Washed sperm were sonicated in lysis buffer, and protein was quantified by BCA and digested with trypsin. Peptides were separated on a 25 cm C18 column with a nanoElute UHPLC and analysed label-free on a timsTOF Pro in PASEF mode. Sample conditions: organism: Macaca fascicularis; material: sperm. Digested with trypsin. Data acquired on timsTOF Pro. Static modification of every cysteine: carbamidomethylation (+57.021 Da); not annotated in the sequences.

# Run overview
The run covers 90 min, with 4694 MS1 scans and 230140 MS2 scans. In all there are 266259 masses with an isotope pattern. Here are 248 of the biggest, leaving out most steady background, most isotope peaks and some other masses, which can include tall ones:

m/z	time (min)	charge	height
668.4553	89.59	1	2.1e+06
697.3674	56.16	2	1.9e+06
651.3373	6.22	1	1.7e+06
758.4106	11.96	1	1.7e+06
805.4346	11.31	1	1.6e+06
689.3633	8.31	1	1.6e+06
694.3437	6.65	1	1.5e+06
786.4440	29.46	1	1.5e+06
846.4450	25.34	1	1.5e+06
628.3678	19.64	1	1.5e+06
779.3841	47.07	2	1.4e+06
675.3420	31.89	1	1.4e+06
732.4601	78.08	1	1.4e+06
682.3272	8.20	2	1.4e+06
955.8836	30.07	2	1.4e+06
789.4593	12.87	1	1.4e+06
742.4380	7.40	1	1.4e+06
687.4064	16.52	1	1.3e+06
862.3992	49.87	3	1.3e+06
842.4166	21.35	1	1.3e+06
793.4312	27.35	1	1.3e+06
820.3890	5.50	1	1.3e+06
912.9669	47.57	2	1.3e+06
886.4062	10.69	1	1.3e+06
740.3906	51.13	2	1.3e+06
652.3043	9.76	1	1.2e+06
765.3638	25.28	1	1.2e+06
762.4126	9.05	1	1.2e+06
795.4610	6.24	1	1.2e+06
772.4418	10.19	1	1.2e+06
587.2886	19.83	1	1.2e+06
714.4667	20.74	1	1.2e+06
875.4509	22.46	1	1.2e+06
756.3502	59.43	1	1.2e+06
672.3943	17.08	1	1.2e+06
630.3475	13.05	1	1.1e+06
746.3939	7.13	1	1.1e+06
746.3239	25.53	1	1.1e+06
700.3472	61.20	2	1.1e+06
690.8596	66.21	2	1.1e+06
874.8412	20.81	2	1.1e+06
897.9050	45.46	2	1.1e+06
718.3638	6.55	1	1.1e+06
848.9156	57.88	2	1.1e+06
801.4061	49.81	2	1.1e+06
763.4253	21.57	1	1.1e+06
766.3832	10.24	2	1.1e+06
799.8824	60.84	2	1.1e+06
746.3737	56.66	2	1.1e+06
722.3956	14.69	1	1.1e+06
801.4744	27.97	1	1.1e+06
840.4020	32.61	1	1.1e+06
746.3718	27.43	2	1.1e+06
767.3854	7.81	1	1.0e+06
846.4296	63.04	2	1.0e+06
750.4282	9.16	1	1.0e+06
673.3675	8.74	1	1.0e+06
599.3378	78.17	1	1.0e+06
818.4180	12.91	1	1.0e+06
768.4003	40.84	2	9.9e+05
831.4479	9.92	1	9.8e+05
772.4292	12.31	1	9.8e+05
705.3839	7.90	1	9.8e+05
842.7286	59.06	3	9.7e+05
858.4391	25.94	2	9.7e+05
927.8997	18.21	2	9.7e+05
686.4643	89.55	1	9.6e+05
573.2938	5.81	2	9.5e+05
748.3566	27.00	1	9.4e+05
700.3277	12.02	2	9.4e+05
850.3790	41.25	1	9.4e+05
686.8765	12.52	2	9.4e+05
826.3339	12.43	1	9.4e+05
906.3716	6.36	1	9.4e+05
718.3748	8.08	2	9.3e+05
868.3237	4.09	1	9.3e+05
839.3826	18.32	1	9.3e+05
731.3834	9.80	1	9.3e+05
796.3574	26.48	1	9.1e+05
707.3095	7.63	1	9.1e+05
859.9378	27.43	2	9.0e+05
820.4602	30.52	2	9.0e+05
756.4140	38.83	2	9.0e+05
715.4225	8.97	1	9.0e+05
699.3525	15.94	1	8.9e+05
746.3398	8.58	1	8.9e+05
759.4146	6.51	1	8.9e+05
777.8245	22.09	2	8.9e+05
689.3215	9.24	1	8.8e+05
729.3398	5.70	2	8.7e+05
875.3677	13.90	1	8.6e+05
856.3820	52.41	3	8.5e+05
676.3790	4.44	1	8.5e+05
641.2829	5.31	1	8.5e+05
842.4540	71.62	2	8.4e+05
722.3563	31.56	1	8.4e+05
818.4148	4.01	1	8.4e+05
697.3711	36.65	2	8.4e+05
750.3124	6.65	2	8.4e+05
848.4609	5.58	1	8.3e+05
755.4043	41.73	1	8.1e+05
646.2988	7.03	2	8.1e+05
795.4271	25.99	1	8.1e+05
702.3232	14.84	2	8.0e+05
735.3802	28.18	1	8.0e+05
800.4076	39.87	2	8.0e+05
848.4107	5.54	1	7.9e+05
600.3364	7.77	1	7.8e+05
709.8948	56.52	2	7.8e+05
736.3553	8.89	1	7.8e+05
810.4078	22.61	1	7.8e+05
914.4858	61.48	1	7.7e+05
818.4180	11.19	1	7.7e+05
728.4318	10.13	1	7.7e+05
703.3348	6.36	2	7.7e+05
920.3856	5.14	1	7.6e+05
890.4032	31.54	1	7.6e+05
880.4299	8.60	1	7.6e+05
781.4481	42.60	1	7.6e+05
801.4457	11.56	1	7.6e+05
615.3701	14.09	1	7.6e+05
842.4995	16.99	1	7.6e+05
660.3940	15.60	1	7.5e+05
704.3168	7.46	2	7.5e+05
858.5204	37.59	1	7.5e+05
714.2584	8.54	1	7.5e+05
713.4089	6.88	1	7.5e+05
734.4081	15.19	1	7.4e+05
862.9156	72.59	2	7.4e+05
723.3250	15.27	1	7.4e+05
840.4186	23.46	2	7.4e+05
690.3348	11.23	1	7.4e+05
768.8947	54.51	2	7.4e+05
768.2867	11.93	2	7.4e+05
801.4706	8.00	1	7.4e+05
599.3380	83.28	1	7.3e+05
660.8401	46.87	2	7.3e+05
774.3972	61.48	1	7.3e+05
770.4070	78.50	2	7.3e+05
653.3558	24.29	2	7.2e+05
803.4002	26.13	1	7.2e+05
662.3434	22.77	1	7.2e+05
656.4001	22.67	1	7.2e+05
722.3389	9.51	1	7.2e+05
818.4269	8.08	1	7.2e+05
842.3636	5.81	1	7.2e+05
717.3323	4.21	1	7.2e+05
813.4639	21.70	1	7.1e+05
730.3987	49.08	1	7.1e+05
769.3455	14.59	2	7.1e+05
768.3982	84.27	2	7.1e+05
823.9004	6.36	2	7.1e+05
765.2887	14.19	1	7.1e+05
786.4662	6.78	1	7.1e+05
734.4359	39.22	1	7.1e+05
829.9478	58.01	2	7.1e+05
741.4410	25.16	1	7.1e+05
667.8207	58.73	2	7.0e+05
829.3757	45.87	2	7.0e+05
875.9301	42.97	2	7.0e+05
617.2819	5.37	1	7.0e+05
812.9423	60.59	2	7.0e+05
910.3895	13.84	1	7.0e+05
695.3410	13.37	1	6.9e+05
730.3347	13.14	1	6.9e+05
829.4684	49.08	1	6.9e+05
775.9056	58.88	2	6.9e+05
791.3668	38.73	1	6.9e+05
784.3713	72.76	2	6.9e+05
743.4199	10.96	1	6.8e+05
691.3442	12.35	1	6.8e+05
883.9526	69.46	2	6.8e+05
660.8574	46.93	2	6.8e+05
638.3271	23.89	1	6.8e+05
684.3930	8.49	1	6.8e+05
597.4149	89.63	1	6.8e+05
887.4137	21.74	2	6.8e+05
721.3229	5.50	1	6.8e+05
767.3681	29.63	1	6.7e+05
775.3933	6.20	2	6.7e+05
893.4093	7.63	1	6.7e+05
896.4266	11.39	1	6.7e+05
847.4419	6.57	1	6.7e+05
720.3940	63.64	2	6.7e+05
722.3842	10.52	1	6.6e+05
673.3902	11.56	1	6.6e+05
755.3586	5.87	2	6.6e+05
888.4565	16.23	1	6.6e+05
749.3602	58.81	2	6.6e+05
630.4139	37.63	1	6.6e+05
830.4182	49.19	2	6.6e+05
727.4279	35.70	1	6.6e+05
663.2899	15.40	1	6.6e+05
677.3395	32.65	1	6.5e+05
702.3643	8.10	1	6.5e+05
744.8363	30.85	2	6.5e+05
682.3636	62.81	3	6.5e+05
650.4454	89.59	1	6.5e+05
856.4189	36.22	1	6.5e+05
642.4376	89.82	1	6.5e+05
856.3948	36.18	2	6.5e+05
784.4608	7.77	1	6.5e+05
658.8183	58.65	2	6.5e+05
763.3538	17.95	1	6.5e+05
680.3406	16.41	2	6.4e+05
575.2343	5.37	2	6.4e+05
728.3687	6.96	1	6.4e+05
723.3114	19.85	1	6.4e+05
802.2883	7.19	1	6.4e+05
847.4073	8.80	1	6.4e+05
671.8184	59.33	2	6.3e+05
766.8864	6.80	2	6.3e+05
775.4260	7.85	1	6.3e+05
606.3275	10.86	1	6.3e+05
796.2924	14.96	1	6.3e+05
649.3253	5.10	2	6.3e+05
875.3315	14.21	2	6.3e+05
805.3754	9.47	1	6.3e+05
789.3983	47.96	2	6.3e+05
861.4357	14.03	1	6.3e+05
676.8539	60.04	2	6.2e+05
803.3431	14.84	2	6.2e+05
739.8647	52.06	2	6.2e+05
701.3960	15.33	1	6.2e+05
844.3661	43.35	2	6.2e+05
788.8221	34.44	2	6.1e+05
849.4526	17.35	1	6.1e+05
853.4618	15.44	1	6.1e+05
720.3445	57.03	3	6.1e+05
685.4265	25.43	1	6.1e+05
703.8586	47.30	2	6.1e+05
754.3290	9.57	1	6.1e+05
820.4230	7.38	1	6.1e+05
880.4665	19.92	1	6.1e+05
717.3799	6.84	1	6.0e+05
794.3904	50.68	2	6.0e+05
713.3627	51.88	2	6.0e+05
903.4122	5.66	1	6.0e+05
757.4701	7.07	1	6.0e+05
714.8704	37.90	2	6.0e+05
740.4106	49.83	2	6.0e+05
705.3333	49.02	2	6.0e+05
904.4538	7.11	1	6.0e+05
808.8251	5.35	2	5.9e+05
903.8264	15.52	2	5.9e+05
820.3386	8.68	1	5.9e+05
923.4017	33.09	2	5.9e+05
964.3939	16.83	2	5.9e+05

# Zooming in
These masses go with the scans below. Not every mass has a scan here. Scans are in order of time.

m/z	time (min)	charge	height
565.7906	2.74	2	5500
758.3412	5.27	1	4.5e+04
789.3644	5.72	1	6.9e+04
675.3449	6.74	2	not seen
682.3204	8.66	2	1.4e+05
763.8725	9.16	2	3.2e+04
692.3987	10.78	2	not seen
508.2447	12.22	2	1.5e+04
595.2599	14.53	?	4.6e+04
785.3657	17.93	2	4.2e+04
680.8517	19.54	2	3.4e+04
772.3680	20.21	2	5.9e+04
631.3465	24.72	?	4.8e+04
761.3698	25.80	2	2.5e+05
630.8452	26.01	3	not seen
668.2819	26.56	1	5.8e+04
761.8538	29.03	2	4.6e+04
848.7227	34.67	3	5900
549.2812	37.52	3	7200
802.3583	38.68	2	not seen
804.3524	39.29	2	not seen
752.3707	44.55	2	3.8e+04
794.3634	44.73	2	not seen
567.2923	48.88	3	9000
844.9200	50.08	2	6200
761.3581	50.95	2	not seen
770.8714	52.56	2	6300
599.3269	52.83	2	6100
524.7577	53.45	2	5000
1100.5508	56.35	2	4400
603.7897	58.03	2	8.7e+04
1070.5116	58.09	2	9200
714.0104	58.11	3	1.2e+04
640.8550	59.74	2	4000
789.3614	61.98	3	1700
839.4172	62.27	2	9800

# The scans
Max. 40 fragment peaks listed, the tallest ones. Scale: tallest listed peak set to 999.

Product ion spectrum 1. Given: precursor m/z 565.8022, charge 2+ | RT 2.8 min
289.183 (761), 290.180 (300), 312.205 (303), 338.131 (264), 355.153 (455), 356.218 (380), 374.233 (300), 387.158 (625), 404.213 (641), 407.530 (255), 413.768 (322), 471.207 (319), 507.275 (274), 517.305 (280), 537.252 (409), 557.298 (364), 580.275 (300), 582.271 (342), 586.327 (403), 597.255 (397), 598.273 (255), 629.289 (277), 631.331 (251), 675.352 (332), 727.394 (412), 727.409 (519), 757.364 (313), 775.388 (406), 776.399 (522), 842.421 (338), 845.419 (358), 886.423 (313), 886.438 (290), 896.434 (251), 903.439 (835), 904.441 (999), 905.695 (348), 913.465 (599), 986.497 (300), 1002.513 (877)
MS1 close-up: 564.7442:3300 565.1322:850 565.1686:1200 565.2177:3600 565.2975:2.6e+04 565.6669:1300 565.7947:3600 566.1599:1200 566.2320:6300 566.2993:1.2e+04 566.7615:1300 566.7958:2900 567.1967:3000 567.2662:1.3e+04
Assignments:
y10	1002.513
y9	903.439
y3	289.183
y4	404.213
internal-QSGN	387.158
b9	913.465
b7	727.409
y8	775.388
p-NH3²⁺	557.298
b8	842.421
y8-H2O	757.364
y9-NH3	886.423
y5	517.305
y6	631.331
b9-NH3	896.434
Candidate peptides:
1) KVQSGNIN[Deamidated]AAK (0.98)

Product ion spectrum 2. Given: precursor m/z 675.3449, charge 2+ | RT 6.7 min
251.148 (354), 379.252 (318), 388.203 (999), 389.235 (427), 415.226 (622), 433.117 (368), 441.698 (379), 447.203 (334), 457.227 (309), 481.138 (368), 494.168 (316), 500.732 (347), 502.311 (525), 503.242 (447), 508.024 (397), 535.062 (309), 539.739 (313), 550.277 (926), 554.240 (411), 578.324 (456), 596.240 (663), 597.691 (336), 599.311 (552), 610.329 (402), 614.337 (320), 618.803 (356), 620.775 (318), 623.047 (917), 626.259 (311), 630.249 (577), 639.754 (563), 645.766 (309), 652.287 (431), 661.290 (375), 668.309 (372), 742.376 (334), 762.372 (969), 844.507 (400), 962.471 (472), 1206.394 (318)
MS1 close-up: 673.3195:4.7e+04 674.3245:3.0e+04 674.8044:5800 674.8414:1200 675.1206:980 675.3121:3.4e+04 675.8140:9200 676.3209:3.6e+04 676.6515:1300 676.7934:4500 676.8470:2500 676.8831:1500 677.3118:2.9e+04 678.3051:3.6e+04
Assignments:
b3	388.203
y7	762.372
y10²⁺	550.277
y4	415.226
y6	599.311
y11²⁺	618.803
b2	251.148
b4-H2O	457.227
Candidate peptides:
1) LHHSIYPSPGNK (0.99)

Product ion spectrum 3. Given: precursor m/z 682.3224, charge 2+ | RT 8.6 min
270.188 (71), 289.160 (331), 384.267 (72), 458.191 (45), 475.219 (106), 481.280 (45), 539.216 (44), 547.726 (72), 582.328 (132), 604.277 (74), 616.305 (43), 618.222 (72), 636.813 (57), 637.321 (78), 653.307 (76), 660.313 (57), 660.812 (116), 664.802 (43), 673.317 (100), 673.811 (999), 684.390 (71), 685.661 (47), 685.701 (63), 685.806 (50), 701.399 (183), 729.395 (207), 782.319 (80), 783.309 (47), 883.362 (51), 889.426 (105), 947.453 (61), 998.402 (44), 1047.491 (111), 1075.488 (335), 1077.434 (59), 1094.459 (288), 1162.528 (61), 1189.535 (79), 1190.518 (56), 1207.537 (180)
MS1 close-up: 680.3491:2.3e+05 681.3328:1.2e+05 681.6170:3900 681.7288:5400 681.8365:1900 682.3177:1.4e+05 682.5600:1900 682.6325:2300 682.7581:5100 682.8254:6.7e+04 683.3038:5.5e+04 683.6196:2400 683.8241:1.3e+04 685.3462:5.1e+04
Assignments:
p-NH3²⁺	673.811
b9	1075.488
y2	289.160
y9	1094.459
b6	729.395
a6	701.399
y10	1207.537
b5	582.328
a9	1047.491
y4	475.219
b7	889.426
p-H2O²⁺	673.317
y6	782.319
b10	1189.535
y10²⁺	604.277
y5-NH3	618.222
y9²⁺	547.726
b2	270.188
y9-NH3	1077.434
y10-NH3	1190.518
y7	883.362
b4	481.280
y4-NH3	458.191
y9-NH3²⁺	539.216
Candidate peptides:
1) RLPNTFCGENR (0.99)

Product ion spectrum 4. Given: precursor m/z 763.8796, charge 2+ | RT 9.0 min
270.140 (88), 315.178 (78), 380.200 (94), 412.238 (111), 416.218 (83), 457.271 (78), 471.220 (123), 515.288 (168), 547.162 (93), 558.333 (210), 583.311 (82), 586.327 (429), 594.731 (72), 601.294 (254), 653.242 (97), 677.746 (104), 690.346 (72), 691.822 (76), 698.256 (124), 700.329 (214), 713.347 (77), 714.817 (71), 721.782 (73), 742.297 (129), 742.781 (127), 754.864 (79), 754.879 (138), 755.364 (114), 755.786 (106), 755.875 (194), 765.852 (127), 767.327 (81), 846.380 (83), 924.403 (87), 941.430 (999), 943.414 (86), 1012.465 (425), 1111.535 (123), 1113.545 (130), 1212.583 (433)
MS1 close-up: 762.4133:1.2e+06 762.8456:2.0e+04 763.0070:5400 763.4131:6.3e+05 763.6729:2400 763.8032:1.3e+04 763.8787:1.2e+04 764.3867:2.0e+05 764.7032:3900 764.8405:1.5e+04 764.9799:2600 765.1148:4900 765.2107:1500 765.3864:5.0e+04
Assignments:
y8	941.430
y11	1212.583
b5	586.327
y9	1012.465
y5	601.294
a5	558.333
b4	515.288
p-H2O²⁺	754.879
y10	1111.535
y8²⁺	471.220
p-NH3²⁺	755.364
y8-NH3	924.403
b3	416.218
b2	315.178
Candidate peptides:
1) KWTVAPQDQNPSR (0.90)

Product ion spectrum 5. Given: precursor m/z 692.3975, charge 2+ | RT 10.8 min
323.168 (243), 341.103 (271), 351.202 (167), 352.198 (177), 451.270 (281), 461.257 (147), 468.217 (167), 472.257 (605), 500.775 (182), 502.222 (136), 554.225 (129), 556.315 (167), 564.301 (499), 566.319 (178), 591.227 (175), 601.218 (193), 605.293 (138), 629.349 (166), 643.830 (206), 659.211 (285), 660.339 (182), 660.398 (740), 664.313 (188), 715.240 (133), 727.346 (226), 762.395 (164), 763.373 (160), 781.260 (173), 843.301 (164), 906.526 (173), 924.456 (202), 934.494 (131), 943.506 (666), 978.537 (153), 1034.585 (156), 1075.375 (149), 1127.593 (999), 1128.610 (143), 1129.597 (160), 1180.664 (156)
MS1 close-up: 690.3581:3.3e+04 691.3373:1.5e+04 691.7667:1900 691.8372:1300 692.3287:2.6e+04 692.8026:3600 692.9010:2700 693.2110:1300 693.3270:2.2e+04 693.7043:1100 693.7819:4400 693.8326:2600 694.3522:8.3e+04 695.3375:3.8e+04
Assignments:
y11	1127.593
y6	660.398
y9	943.506
y9²⁺	472.257
y11²⁺	564.301
y3	351.202
b11	1180.664
Candidate peptides:
1) KKPSPGEPLVFGK (0.55)

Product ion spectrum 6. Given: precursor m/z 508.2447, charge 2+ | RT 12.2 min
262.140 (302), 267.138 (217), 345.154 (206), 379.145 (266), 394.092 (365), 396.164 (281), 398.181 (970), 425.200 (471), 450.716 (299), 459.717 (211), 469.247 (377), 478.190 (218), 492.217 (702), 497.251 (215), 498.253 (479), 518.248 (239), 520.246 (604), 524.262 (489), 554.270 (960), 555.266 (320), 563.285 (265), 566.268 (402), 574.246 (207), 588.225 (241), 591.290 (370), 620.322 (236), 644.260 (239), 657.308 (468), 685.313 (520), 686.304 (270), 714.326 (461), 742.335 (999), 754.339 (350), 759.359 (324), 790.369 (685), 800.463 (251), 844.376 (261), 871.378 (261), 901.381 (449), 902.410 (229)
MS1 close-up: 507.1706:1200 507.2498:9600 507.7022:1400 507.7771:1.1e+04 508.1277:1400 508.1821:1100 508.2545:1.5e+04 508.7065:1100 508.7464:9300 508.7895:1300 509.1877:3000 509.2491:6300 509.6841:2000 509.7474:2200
Assignments:
b4	492.217
y6	790.369
y4	524.262
y3	425.200
y7-NH3	901.381
b5	591.290
b6	754.339
y2	262.140
y7-H2O²⁺	450.716
y7²⁺	459.717
Candidate peptides:
1) PQEHVYDK (0.95)

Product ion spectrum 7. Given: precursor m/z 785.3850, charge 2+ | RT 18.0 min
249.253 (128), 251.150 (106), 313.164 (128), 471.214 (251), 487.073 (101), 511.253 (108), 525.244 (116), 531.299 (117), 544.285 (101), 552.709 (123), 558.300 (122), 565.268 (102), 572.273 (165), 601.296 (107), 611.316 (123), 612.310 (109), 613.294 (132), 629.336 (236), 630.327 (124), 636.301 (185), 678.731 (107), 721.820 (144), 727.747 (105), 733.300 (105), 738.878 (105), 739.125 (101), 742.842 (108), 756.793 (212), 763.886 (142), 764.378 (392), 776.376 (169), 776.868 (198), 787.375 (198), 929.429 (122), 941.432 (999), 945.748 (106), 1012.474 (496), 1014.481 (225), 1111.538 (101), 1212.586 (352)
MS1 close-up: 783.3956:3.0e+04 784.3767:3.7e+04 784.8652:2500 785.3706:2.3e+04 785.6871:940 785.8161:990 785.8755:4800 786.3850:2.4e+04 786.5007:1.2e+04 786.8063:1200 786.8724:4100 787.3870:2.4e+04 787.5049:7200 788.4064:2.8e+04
Assignments:
y8	941.432
y9	1012.474
y11	1212.586
y8²⁺	471.214
b5	629.336
p-NH3²⁺	776.868
p-H2O²⁺	776.376
b5-H2O	611.316
b4	558.300
b5-NH3	612.310
y5	601.296
y10	1111.538
Candidate peptides:
1) K[Carbamyl]WTVAPQDQNPSR (0.40)

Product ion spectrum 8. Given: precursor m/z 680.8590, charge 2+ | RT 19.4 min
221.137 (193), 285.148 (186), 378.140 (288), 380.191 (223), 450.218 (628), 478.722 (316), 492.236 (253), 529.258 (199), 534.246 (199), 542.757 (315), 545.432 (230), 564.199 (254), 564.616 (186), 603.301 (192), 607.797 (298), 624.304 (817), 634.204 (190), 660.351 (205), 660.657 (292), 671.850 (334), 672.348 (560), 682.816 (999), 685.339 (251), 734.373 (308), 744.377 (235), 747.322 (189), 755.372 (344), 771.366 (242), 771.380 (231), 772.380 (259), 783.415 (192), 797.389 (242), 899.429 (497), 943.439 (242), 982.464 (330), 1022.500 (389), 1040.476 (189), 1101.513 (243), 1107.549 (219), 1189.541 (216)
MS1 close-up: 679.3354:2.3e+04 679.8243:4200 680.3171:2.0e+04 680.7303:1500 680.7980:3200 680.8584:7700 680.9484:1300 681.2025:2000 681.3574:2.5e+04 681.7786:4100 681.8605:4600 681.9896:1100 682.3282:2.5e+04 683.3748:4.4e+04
Assignments:
b6	624.304
b8²⁺	450.218
p-NH3²⁺	672.348
b8	899.429
p-H2O²⁺	671.850
b9-H2O	982.464
b10-NH3²⁺	542.757
b11²⁺	607.797
b9-NH3²⁺	492.236
b10	1101.513
b7	771.380
y10	1107.549
Candidate peptides:
1) PRPDTGFQTTIK (0.70)

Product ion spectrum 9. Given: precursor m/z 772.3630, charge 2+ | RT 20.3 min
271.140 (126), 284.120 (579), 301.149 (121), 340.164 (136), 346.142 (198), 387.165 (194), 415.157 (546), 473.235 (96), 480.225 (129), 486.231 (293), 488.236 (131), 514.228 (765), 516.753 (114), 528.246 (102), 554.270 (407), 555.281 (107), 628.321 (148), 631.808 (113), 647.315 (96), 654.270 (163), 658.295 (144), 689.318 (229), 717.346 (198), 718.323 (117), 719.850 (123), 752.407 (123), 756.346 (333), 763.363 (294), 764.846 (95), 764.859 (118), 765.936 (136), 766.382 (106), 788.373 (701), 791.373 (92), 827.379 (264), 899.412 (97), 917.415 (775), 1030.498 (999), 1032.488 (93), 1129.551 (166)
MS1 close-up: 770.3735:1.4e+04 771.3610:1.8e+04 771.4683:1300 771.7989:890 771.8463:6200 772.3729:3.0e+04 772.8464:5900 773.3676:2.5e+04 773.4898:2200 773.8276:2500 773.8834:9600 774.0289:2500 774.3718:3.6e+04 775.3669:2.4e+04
Assignments:
y9	1030.498
y8	917.415
b5	514.228
y7	788.373
b3	284.120
b4	415.157
y5	554.270
b7	756.346
p-H2O²⁺	763.363
a5	486.231
b8	827.379
internal-DMV	346.142
y6	717.346
a4	387.165
y10	1129.551
y4-NH3	480.225
y8-H2O	899.412
internal-MVIE	473.235
Candidate peptides:
1) PADMVIEAYGHGQR (0.99)

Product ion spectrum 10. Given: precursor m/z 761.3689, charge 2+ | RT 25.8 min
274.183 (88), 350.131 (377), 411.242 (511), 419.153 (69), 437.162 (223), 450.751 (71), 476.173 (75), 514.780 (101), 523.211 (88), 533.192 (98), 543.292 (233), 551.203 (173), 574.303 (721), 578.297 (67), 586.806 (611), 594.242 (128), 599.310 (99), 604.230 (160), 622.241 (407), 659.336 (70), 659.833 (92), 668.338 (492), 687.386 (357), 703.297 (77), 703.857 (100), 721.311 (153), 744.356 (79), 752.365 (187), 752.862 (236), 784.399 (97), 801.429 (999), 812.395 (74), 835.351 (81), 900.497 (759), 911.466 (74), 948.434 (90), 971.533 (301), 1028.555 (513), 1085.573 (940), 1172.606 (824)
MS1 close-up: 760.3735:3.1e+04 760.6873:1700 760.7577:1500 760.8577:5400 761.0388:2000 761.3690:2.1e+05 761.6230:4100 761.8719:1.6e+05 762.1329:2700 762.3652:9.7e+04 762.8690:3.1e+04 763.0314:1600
Assignments:
y6	801.429
y10	1085.573
y11	1172.606
y7	900.497
y4	574.303
y11²⁺	586.806
y9	1028.555
y3	411.242
y12²⁺	668.338
b7	622.241
b3	350.131
y5	687.386
y8	971.533
p-NH3²⁺	752.862
y10²⁺	543.292
b4	437.162
p-H2O²⁺	752.365
b6	551.203
b7-H2O	604.230
b8	721.311
a7	594.242
y9²⁺	514.780
y13²⁺	703.857
b6-H2O	533.192
y6-NH3	784.399
y12-H2O²⁺ M+1	659.833
b10	948.434
a6	523.211
y2	274.183
b9	835.351
b8-H2O	703.297
b5-H2O	476.173
y7²⁺	450.751
y12-H2O²⁺	659.336
b4-H2O	419.153
y11-NH3²⁺	578.297
Candidate peptides:
1) DAYSGGAVNLYHVR (0.99)

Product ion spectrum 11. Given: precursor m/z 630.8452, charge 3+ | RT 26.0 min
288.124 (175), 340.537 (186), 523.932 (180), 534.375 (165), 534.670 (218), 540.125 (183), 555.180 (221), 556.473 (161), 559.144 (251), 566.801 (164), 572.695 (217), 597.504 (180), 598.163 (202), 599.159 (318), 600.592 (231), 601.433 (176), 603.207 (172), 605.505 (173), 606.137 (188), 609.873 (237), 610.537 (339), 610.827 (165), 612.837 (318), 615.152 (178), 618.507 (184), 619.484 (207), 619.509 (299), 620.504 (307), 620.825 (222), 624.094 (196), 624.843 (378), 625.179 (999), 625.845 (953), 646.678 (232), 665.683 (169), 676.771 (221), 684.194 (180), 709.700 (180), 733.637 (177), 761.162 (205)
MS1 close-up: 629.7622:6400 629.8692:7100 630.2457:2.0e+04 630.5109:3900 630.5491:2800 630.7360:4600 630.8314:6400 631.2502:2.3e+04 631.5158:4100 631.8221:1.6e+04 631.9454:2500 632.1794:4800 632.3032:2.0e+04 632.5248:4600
Assignments: -
Candidate peptides: no peptide assigned

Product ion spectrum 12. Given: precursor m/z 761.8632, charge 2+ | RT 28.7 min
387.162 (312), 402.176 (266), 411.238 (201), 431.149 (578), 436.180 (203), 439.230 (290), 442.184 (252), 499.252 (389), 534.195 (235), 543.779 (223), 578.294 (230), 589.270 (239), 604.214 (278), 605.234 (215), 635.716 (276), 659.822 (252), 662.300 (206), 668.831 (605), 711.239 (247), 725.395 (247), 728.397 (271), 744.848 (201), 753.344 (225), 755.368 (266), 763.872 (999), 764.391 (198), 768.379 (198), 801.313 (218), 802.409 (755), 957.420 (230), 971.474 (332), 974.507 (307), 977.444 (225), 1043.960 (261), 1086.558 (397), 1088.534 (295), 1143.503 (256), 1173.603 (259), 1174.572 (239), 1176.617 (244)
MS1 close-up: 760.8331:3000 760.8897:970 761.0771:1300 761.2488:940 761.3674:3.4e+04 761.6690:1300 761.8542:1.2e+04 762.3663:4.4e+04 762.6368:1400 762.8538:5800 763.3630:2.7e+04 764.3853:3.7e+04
Relative to scan 10, the neutral mass is about 0.99 Da heavier. Recurring here: that scan's y3. Shifted by that mass, divided by the ion's charge: scan 10's y6 to 802.409, y10 to 1086.558, y10²⁺ to 543.779, y11 to 1173.603, y12²⁺ to 668.831.
Assignments:
y6	802.409
y12²⁺	668.831
y10	1086.558
y11	1173.603
y12-H2O²⁺	659.822
y11-H2O²⁺	578.294
p-NH3²⁺	753.344
y10²⁺	543.779
y3	411.238
Candidate peptides:
1) DAYSGGAVN[Deamidated]LYHVR (0.55)

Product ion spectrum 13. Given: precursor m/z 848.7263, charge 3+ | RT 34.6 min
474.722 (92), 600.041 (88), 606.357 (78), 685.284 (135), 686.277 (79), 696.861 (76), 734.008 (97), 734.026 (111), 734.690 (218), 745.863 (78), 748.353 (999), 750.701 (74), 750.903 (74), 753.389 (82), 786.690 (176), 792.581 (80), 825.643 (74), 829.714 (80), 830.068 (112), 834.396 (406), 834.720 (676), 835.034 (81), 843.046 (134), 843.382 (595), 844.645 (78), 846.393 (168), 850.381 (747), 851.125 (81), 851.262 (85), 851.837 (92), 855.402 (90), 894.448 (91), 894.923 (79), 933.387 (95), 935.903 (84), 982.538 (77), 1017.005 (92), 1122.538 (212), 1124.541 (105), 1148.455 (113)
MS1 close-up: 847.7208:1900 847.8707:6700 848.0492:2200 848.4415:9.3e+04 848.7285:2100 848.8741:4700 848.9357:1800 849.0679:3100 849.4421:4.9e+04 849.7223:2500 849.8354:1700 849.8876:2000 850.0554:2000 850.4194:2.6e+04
Assignments:
b5	685.284
p-NH3³⁺	843.046
y7	894.448
y15²⁺	894.923
Candidate peptides:
1) WDPDK[Carbamyl]AGDKPHMQTYEIDLNK (0.25)
2) WDPDKAGDKPHMQTYEIDLNK[Carbamyl] (0.05)

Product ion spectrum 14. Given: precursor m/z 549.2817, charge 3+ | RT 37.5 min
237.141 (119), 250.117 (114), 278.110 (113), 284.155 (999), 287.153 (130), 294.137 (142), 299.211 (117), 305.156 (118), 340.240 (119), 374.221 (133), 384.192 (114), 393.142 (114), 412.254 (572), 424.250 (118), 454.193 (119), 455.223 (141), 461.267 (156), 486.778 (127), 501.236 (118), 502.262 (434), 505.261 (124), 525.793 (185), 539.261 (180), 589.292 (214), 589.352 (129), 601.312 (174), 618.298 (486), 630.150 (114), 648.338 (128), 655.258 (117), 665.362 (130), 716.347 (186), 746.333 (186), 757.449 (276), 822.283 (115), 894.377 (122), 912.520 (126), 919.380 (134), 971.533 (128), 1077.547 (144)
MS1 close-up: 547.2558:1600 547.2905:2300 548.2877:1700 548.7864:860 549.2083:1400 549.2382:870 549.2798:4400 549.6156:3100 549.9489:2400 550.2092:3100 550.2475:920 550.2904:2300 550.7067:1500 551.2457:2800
Assignments:
y3	284.155
y4	412.254
internal-PKFE	502.262
Candidate peptides:
1) FEDPKFEVIEKPPA (0.60)

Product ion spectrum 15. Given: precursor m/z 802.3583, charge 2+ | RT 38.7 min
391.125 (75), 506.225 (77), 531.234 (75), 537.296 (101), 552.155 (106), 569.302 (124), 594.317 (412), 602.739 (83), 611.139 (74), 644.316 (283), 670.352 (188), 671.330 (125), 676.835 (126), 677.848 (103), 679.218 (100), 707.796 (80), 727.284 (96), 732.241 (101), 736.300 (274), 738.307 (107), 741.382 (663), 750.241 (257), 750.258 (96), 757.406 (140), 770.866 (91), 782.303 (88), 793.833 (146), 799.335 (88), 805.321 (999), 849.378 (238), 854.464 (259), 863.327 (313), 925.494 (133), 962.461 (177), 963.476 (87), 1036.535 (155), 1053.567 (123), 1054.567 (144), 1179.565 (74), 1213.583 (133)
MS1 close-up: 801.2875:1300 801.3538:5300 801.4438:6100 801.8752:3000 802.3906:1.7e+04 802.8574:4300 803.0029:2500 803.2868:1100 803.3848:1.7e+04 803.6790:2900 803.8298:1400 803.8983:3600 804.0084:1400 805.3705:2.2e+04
Assignments:
y6	741.382
y5	594.317
b7	863.327
y7	854.464
y9-NH3	1036.535
p-NH3²⁺	793.833
y9 M+1	1054.567
y8	925.494
y10	1213.583
y11²⁺	671.330
y9	1053.567
y4	537.296
b6-H2O	732.241
b5	679.218
b6	750.258
b7-CH4SO	799.335
b3	391.125
Candidate peptides:
1) DM[Oxidation]QCQALFGYQVK (0.99)

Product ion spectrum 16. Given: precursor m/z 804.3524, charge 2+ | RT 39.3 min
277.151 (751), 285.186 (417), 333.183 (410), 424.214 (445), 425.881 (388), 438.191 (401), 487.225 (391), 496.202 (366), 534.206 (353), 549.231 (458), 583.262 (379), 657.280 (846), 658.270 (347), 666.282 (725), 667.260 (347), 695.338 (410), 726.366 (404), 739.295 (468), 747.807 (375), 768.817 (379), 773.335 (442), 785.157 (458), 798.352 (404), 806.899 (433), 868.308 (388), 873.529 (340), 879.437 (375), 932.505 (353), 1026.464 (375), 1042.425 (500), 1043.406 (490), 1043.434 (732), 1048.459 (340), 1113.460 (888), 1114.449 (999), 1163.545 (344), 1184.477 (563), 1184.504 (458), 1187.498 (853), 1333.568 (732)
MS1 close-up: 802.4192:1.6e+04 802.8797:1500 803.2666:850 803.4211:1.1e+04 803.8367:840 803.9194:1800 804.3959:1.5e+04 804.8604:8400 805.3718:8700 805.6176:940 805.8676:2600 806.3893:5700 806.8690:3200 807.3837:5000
Assignments:
y9	1113.460
y11-H2O²⁺	657.280
b2	277.151
y11²⁺	666.282
y8	1042.425
y12-NH3²⁺	739.295
y10	1184.504
b3	424.214
b6	695.338
y6	798.352
y4	583.262
y12²⁺	747.807
Candidate peptides:
1) IYFAAEDTNFCTR (0.99)

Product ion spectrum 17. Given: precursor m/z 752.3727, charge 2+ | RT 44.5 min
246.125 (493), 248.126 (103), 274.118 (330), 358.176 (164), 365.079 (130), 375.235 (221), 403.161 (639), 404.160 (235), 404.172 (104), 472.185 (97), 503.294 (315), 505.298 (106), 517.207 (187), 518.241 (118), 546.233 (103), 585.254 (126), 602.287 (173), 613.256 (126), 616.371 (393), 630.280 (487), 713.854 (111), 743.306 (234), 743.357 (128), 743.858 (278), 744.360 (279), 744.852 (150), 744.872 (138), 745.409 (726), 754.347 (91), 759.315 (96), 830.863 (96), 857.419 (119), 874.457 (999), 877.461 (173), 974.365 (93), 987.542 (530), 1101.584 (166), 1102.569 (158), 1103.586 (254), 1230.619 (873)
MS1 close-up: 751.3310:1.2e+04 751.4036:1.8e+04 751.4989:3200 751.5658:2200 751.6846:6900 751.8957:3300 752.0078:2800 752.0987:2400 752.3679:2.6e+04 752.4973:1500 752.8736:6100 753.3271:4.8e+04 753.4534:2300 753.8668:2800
Assignments:
y7	874.457
y10	1230.619
y6	745.409
b3	403.161
y8	987.542
a2	246.125
b5	630.280
y5	616.371
b2	274.118
y4	503.294
p-NH3²⁺ M+1	744.360
p-NH3²⁺	743.858
y3	375.235
b4	517.207
y9	1101.584
p-H2O²⁺	743.357
b5-NH3	613.256
y7-NH3	857.419
b6	759.315
Candidate peptides:
1) CIENLEELQSLR (0.99)

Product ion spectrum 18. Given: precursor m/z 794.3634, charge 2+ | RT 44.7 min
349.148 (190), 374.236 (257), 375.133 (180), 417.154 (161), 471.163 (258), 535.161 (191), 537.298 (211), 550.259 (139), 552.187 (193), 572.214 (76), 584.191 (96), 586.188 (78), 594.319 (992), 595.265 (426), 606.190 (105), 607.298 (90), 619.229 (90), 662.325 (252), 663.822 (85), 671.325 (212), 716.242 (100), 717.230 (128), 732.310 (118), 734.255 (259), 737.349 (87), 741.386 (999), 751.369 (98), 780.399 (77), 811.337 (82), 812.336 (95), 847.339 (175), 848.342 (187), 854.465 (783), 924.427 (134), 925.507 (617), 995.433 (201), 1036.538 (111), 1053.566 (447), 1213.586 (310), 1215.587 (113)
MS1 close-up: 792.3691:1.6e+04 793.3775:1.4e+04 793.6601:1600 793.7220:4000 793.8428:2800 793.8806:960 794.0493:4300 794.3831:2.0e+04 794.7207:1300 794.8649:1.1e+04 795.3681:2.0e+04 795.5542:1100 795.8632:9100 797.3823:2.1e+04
Relative to scan 15, this peptide measures about 15.99 Da lighter. The peaks in common include that scan's y4, y5, y6, y7, y8, y9, y10 and y11²⁺. Moved by the same mass: that scan's b3 to 375.133, b6 to 734.255, b7 to 847.339.
Assignments:
y6	741.386
y5	594.319
y7	854.465
y8	925.507
y9	1053.566
y10	1213.586
b6	734.255
y3	374.236
y11²⁺	671.325
y4	537.298
b4	535.161
internal-GYQ	349.148
b7 M+1	848.342
b3	375.133
b7	847.339
internal-QCQ	417.154
b6-NH3	717.230
y9-NH3	1036.538
b6-H2O	716.242
y10²⁺	607.298
Candidate peptides:
1) DMQCQALFGYQVK (0.99)

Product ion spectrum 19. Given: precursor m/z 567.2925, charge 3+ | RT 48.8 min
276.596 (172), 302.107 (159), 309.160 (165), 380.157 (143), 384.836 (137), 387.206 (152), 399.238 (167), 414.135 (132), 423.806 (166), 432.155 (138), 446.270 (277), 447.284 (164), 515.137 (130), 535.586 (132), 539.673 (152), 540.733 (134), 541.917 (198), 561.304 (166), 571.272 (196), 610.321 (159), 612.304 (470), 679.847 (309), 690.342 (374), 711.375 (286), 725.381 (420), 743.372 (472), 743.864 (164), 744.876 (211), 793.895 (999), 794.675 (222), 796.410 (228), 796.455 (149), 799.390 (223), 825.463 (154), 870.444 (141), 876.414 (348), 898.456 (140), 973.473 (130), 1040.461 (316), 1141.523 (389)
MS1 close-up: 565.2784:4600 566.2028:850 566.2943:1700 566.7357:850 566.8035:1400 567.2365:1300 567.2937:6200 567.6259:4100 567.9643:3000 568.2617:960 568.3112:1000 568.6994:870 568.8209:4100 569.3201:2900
Assignments:
y12²⁺	793.895
y11²⁺	743.372
b6	725.381
y5	690.342
y6	876.414
y3	446.270
y4	561.304
Candidate peptides:
1) ITQRPEVWEDWLK (0.99)

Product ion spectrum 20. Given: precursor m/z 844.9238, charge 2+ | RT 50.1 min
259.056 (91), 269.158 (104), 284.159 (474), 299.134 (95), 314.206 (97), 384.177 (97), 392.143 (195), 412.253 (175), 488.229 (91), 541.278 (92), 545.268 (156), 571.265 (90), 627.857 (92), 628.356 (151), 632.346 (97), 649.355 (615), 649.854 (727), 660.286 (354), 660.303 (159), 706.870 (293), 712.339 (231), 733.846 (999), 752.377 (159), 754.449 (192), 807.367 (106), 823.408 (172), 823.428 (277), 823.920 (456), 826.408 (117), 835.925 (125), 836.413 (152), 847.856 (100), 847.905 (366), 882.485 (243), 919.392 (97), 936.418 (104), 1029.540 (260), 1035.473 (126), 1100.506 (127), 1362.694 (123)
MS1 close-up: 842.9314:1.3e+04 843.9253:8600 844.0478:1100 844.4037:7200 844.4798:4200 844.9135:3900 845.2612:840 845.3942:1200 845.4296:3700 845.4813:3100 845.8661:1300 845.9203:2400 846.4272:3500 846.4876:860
Assignments:
y11²⁺ M+1	649.854
y11²⁺	649.355
y3	284.159
y12²⁺	706.870
y8	882.485
b3	392.143
y4	412.253
b5	660.303
internal-PK[Carbamyl]FE	545.268
p-NH3²⁺	836.413
b8	1035.473
p-H2O²⁺	835.925
b6	807.367
b7	936.418
b7-NH3	919.392
Candidate peptides:
1) FEDPK[Carbamyl]FEVIEKPPA (0.90)

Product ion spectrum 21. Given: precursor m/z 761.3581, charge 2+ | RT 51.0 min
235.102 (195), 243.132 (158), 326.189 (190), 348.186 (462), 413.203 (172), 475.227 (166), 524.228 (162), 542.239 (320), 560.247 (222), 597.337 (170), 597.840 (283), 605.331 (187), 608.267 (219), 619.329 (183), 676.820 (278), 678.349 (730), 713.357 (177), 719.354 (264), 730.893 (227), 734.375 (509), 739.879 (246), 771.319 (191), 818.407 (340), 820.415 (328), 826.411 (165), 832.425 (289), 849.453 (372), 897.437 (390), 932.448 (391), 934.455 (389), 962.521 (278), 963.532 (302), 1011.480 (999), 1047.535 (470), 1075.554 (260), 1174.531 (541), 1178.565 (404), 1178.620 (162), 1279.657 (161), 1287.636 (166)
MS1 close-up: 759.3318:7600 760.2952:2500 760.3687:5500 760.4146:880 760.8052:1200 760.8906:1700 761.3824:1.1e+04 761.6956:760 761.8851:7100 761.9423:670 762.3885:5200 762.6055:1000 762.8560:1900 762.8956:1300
Assignments:
y8	1011.480
y9	1174.531
y6	734.375
b3	348.186
y7	897.437
b5-NH3	608.267
b2	235.102
b6-NH3	771.319
y5	605.331
y10	1287.636
Candidate peptides:
1) SFLYNYEYLGPR (0.90)

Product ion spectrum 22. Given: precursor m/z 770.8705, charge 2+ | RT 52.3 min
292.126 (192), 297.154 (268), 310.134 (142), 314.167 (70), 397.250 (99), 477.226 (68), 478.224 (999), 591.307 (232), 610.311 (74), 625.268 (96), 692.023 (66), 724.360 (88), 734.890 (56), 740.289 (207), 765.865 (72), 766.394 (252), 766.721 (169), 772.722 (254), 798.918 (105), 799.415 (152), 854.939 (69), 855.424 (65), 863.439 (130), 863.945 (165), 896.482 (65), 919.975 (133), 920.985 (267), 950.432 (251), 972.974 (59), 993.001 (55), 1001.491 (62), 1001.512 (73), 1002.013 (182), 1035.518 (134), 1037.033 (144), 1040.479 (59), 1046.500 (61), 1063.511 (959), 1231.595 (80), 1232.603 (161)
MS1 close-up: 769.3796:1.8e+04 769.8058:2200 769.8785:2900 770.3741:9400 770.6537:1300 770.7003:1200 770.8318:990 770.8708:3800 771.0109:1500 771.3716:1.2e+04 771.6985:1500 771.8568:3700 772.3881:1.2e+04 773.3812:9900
Assignments:
y4	478.224
b9	1063.511
internal-PAQ	297.154
b8	950.432
y5	591.307
b6	740.289
y2-H2O	292.126
y2	310.134
y9-H2O	1035.518
b5	625.268
b11	1231.595
Candidate peptides:
1) ETAWHDPIIPAQY (0.85)

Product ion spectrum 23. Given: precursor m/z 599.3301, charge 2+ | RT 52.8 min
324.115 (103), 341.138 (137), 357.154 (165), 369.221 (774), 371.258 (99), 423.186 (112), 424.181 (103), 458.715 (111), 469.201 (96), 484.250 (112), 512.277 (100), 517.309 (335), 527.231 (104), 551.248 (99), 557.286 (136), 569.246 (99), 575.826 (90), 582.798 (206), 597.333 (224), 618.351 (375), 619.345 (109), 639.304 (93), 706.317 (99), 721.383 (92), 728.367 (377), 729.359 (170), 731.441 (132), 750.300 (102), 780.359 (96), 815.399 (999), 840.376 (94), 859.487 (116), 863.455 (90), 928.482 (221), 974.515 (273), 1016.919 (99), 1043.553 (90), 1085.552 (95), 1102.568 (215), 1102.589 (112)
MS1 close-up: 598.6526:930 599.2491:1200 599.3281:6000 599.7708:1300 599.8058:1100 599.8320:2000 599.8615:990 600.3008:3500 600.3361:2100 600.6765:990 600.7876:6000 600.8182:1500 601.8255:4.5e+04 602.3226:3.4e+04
Assignments:
y7	815.399
y3	369.221
y6	728.367
y5	597.333
y8	928.482
y4	484.250
y9-H2O²⁺	512.277
Candidate peptides:
1) VGLISMIDPPR (0.80)
2) VGLLSMIDPPR (0.15)

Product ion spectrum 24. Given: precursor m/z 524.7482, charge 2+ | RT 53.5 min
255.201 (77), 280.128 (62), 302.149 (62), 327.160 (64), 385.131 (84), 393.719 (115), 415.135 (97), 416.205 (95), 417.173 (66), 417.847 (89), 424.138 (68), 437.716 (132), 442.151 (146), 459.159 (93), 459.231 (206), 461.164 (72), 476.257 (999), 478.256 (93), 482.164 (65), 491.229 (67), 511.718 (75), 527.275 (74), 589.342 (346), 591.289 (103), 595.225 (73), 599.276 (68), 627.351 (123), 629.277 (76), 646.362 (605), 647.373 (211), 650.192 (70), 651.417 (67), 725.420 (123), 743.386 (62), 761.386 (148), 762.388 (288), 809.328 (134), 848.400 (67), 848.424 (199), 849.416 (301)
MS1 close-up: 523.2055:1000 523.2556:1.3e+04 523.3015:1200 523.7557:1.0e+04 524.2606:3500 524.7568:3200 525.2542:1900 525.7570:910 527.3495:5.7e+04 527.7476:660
Assignments:
y4	476.257
y6	646.362
y5	589.342
y4-NH3	459.231
y8	848.424
y7	761.386
b5-H2O	442.151
y8-NH3²⁺	416.205
b4-H2O	385.131
internal-DGIM	417.173
internal-GIM	302.149
y7-H2O	743.386
Candidate peptides:
1) EASDGIMVAR (0.90)

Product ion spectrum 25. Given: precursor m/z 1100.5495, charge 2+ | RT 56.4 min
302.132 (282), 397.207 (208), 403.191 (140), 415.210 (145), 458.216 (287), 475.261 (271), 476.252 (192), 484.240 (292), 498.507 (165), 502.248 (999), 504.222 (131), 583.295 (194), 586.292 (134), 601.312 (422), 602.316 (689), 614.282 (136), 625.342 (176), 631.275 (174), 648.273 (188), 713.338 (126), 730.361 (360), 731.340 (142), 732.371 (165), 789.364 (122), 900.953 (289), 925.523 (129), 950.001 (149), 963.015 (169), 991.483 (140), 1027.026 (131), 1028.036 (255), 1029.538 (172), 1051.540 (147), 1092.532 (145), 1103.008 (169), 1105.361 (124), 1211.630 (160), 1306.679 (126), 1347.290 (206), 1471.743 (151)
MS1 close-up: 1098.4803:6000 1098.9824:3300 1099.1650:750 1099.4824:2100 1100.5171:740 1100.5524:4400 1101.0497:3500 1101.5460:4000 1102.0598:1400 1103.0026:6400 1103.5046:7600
Assignments:
b5	502.248
b6	601.312
b7	730.361
b5-H2O	484.240
b3	302.132
b6-H2O	583.295
y5	625.342
y17²⁺	950.001
b19²⁺	1027.026
Candidate peptides:
1) VSDTVVEPYNATLSVHQLVE (0.55)

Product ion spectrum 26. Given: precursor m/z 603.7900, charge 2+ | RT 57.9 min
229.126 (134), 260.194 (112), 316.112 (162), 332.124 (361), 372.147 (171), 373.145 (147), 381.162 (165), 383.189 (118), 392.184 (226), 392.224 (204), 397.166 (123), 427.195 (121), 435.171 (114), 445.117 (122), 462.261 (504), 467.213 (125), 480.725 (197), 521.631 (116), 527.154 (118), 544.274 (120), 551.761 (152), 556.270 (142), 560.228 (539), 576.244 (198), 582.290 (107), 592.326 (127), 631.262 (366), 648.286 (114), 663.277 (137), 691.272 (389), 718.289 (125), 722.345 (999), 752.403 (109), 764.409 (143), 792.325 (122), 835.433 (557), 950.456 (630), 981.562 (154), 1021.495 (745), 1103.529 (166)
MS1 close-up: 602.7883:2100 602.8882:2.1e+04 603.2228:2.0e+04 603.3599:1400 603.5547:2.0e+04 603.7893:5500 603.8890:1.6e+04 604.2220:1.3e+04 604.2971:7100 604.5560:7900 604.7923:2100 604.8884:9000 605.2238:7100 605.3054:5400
Assignments:
y6	722.345
y9	1021.495
y8	950.456
y7	835.433
internal-MEA	332.124
b4	372.147
a3	229.126
y2	260.194
Candidate peptides:
1) NAADIMEAMLK (0.99)

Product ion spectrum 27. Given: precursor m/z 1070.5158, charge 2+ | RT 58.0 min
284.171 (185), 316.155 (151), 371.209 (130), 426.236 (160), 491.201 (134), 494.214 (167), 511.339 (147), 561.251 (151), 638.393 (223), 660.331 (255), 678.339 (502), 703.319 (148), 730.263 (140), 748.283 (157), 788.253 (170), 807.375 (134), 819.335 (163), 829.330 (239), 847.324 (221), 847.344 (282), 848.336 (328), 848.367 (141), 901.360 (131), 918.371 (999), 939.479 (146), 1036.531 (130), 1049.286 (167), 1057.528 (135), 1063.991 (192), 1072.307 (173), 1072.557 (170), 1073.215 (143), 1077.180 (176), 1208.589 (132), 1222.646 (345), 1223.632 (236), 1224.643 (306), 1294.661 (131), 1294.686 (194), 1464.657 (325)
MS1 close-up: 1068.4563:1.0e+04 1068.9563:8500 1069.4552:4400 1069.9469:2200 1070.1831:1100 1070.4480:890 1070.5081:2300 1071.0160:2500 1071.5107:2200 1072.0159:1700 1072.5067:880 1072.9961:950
Assignments:
b8	918.371
y10	1222.646
b7	847.344
b7-H2O	829.330
y5	638.393
y2	284.171
b6	748.283
b6-H2O	730.263
Candidate peptides:
1) SSEWEEVAPDIQMQLLHK (0.90)

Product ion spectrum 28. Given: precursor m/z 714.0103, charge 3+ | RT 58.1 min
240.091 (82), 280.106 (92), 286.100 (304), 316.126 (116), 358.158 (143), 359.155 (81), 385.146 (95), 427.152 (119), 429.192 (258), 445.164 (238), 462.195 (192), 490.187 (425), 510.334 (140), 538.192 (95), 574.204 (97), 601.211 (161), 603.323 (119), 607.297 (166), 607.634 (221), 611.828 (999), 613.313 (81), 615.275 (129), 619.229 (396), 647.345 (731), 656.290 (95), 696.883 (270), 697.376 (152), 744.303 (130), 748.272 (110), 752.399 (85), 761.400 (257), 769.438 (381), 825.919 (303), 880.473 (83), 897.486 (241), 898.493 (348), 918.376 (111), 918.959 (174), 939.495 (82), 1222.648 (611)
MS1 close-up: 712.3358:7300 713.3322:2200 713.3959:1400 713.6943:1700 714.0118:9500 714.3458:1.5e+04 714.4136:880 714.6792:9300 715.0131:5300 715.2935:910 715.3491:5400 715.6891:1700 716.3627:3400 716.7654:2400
The same neutral mass as scan 27, in a different charge state and at about the same time. Shared peaks include that scan's b6, b8 and y10.
Assignments:
y10²⁺	611.828
y11²⁺	647.345
y10	1222.648
b4	490.187
b5	619.229
y6	769.438
b3-H2O	286.100
y14²⁺	825.919
y12²⁺	696.883
internal-EEVA	429.192
y13²⁺	761.400
y7	897.486
internal-EWE	445.164
a4	462.195
y15²⁺	918.959
internal-EEV	358.158
y4	510.334
internal-EW	316.126
b8	918.376
b6	748.272
internal-EWEE	574.204
y6-NH3	752.399
Candidate peptides:
1) SSEWEEVAPDIQMQLLHK (0.99)

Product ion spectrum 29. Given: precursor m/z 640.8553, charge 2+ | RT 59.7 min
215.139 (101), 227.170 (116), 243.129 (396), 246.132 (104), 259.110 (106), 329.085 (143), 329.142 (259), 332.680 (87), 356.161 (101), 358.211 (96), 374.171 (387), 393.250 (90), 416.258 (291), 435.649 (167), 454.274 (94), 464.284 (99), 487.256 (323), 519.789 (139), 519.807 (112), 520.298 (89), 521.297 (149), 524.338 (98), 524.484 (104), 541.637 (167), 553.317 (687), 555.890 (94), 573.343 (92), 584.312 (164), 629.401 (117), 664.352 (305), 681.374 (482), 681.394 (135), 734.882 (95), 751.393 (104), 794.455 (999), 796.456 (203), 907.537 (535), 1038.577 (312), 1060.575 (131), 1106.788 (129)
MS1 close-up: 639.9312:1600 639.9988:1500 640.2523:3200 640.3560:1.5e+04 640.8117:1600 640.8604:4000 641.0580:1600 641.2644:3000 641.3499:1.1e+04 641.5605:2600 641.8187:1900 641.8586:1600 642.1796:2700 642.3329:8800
Assignments:
y6	794.455
y4	553.317
y7	907.537
y5	681.374
b2	243.129
b3	374.171
b4	487.256
y8	1038.577
y5-NH3	664.352
y3	416.258
y9²⁺	584.312
y8²⁺	519.789
a2	215.139
b3-H2O	356.161
internal-MLL	358.211
y7²⁺	454.274
y5-NH3²⁺	332.680
Candidate peptides:
1) LEMLLQHQIR (0.99)

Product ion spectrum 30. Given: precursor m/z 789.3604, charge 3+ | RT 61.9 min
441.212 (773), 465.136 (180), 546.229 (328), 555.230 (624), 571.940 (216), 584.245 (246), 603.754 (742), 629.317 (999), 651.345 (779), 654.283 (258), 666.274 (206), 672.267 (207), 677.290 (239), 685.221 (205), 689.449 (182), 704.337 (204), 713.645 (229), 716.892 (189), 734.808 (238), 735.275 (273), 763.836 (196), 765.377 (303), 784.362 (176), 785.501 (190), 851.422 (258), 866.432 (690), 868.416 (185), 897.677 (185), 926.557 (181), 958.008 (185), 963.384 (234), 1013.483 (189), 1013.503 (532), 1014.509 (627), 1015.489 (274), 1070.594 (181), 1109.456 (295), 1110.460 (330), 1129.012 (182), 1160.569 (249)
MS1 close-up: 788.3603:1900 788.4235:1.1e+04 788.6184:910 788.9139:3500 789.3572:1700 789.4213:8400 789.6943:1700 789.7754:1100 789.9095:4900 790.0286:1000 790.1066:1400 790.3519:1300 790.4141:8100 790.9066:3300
Assignments:
y10²⁺	629.317
y5	651.345
y3	441.212
b10²⁺	603.754
y7	866.432
y8 M+1	1014.509
b9²⁺	555.230
y8	1013.503
b9 M+1	1110.460
b9-H2O²⁺	546.229
b9	1109.456
b6-NH3	735.275
y9	1160.569
b11²⁺	677.290
b8-NH3	963.384
internal-PFFTNP	704.337
Candidate peptides:
1) QWGHNELDEPFFTNPIMYK (0.90)

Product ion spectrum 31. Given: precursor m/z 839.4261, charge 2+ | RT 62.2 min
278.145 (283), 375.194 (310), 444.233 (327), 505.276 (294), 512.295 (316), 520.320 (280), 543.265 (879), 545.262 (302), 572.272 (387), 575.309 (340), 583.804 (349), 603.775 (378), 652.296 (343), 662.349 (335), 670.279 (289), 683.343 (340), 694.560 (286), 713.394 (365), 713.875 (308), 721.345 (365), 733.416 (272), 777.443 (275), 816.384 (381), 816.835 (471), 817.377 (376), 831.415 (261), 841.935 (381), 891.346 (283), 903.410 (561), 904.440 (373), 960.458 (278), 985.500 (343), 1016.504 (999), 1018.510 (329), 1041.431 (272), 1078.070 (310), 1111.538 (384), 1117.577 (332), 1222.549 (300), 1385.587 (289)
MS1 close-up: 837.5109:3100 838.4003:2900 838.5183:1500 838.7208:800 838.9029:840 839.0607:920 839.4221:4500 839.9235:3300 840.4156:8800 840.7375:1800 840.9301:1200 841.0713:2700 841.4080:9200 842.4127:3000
Assignments:
y9	1016.504
y8	903.410
y7	816.384
b6	662.349
b10-H2O	1117.577
y13-NH3²⁺	713.875
b5-H2O	545.262
Candidate peptides:
1) SFQSLVLSCLPDPSK (0.60)

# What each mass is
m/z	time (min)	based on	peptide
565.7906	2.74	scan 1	KVQSGNIN[Deamidated]AAK
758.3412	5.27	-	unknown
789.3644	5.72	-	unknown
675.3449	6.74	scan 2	LHHSIYPSPGNK
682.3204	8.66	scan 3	RLPNTFCGENR
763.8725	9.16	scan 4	KWTVAPQDQNPSR
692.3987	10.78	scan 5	KKPSPGEPLVFGK (uncertain)
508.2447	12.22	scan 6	PQEHVYDK
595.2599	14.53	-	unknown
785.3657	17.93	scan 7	K[Carbamyl]WTVAPQDQNPSR (only a guess)
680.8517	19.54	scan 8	PRPDTGFQTTIK (uncertain)
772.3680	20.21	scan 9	PADMVIEAYGHGQR
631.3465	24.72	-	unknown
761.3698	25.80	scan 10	DAYSGGAVNLYHVR
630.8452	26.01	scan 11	unknown
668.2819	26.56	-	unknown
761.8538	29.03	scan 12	DAYSGGAVN[Deamidated]LYHVR (uncertain)
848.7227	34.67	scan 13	WDPDK[Carbamyl]AGDKPHMQTYEIDLNK (only a guess)
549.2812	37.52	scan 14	FEDPKFEVIEKPPA (uncertain)
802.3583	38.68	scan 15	DM[Oxidation]QCQALFGYQVK
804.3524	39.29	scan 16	IYFAAEDTNFCTR
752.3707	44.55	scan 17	CIENLEELQSLR
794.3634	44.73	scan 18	DMQCQALFGYQVK
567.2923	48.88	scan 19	ITQRPEVWEDWLK
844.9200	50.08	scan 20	FEDPK[Carbamyl]FEVIEKPPA
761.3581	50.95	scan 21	SFLYNYEYLGPR
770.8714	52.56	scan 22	ETAWHDPIIPAQY
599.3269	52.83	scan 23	VGLISMIDPPR (I or L uncertain)
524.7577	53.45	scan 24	EASDGIMVAR
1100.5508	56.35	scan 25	VSDTVVEPYNATLSVHQLVE (uncertain)
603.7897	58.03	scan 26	NAADIMEAMLK
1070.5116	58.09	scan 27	SSEWEEVAPDIQMQLLHK
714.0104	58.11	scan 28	SSEWEEVAPDIQMQLLHK
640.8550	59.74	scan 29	LEMLLQHQIR
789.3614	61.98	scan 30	QWGHNELDEPFFTNPIMYK
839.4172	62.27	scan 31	SFQSLVLSCLPDPSK (uncertain)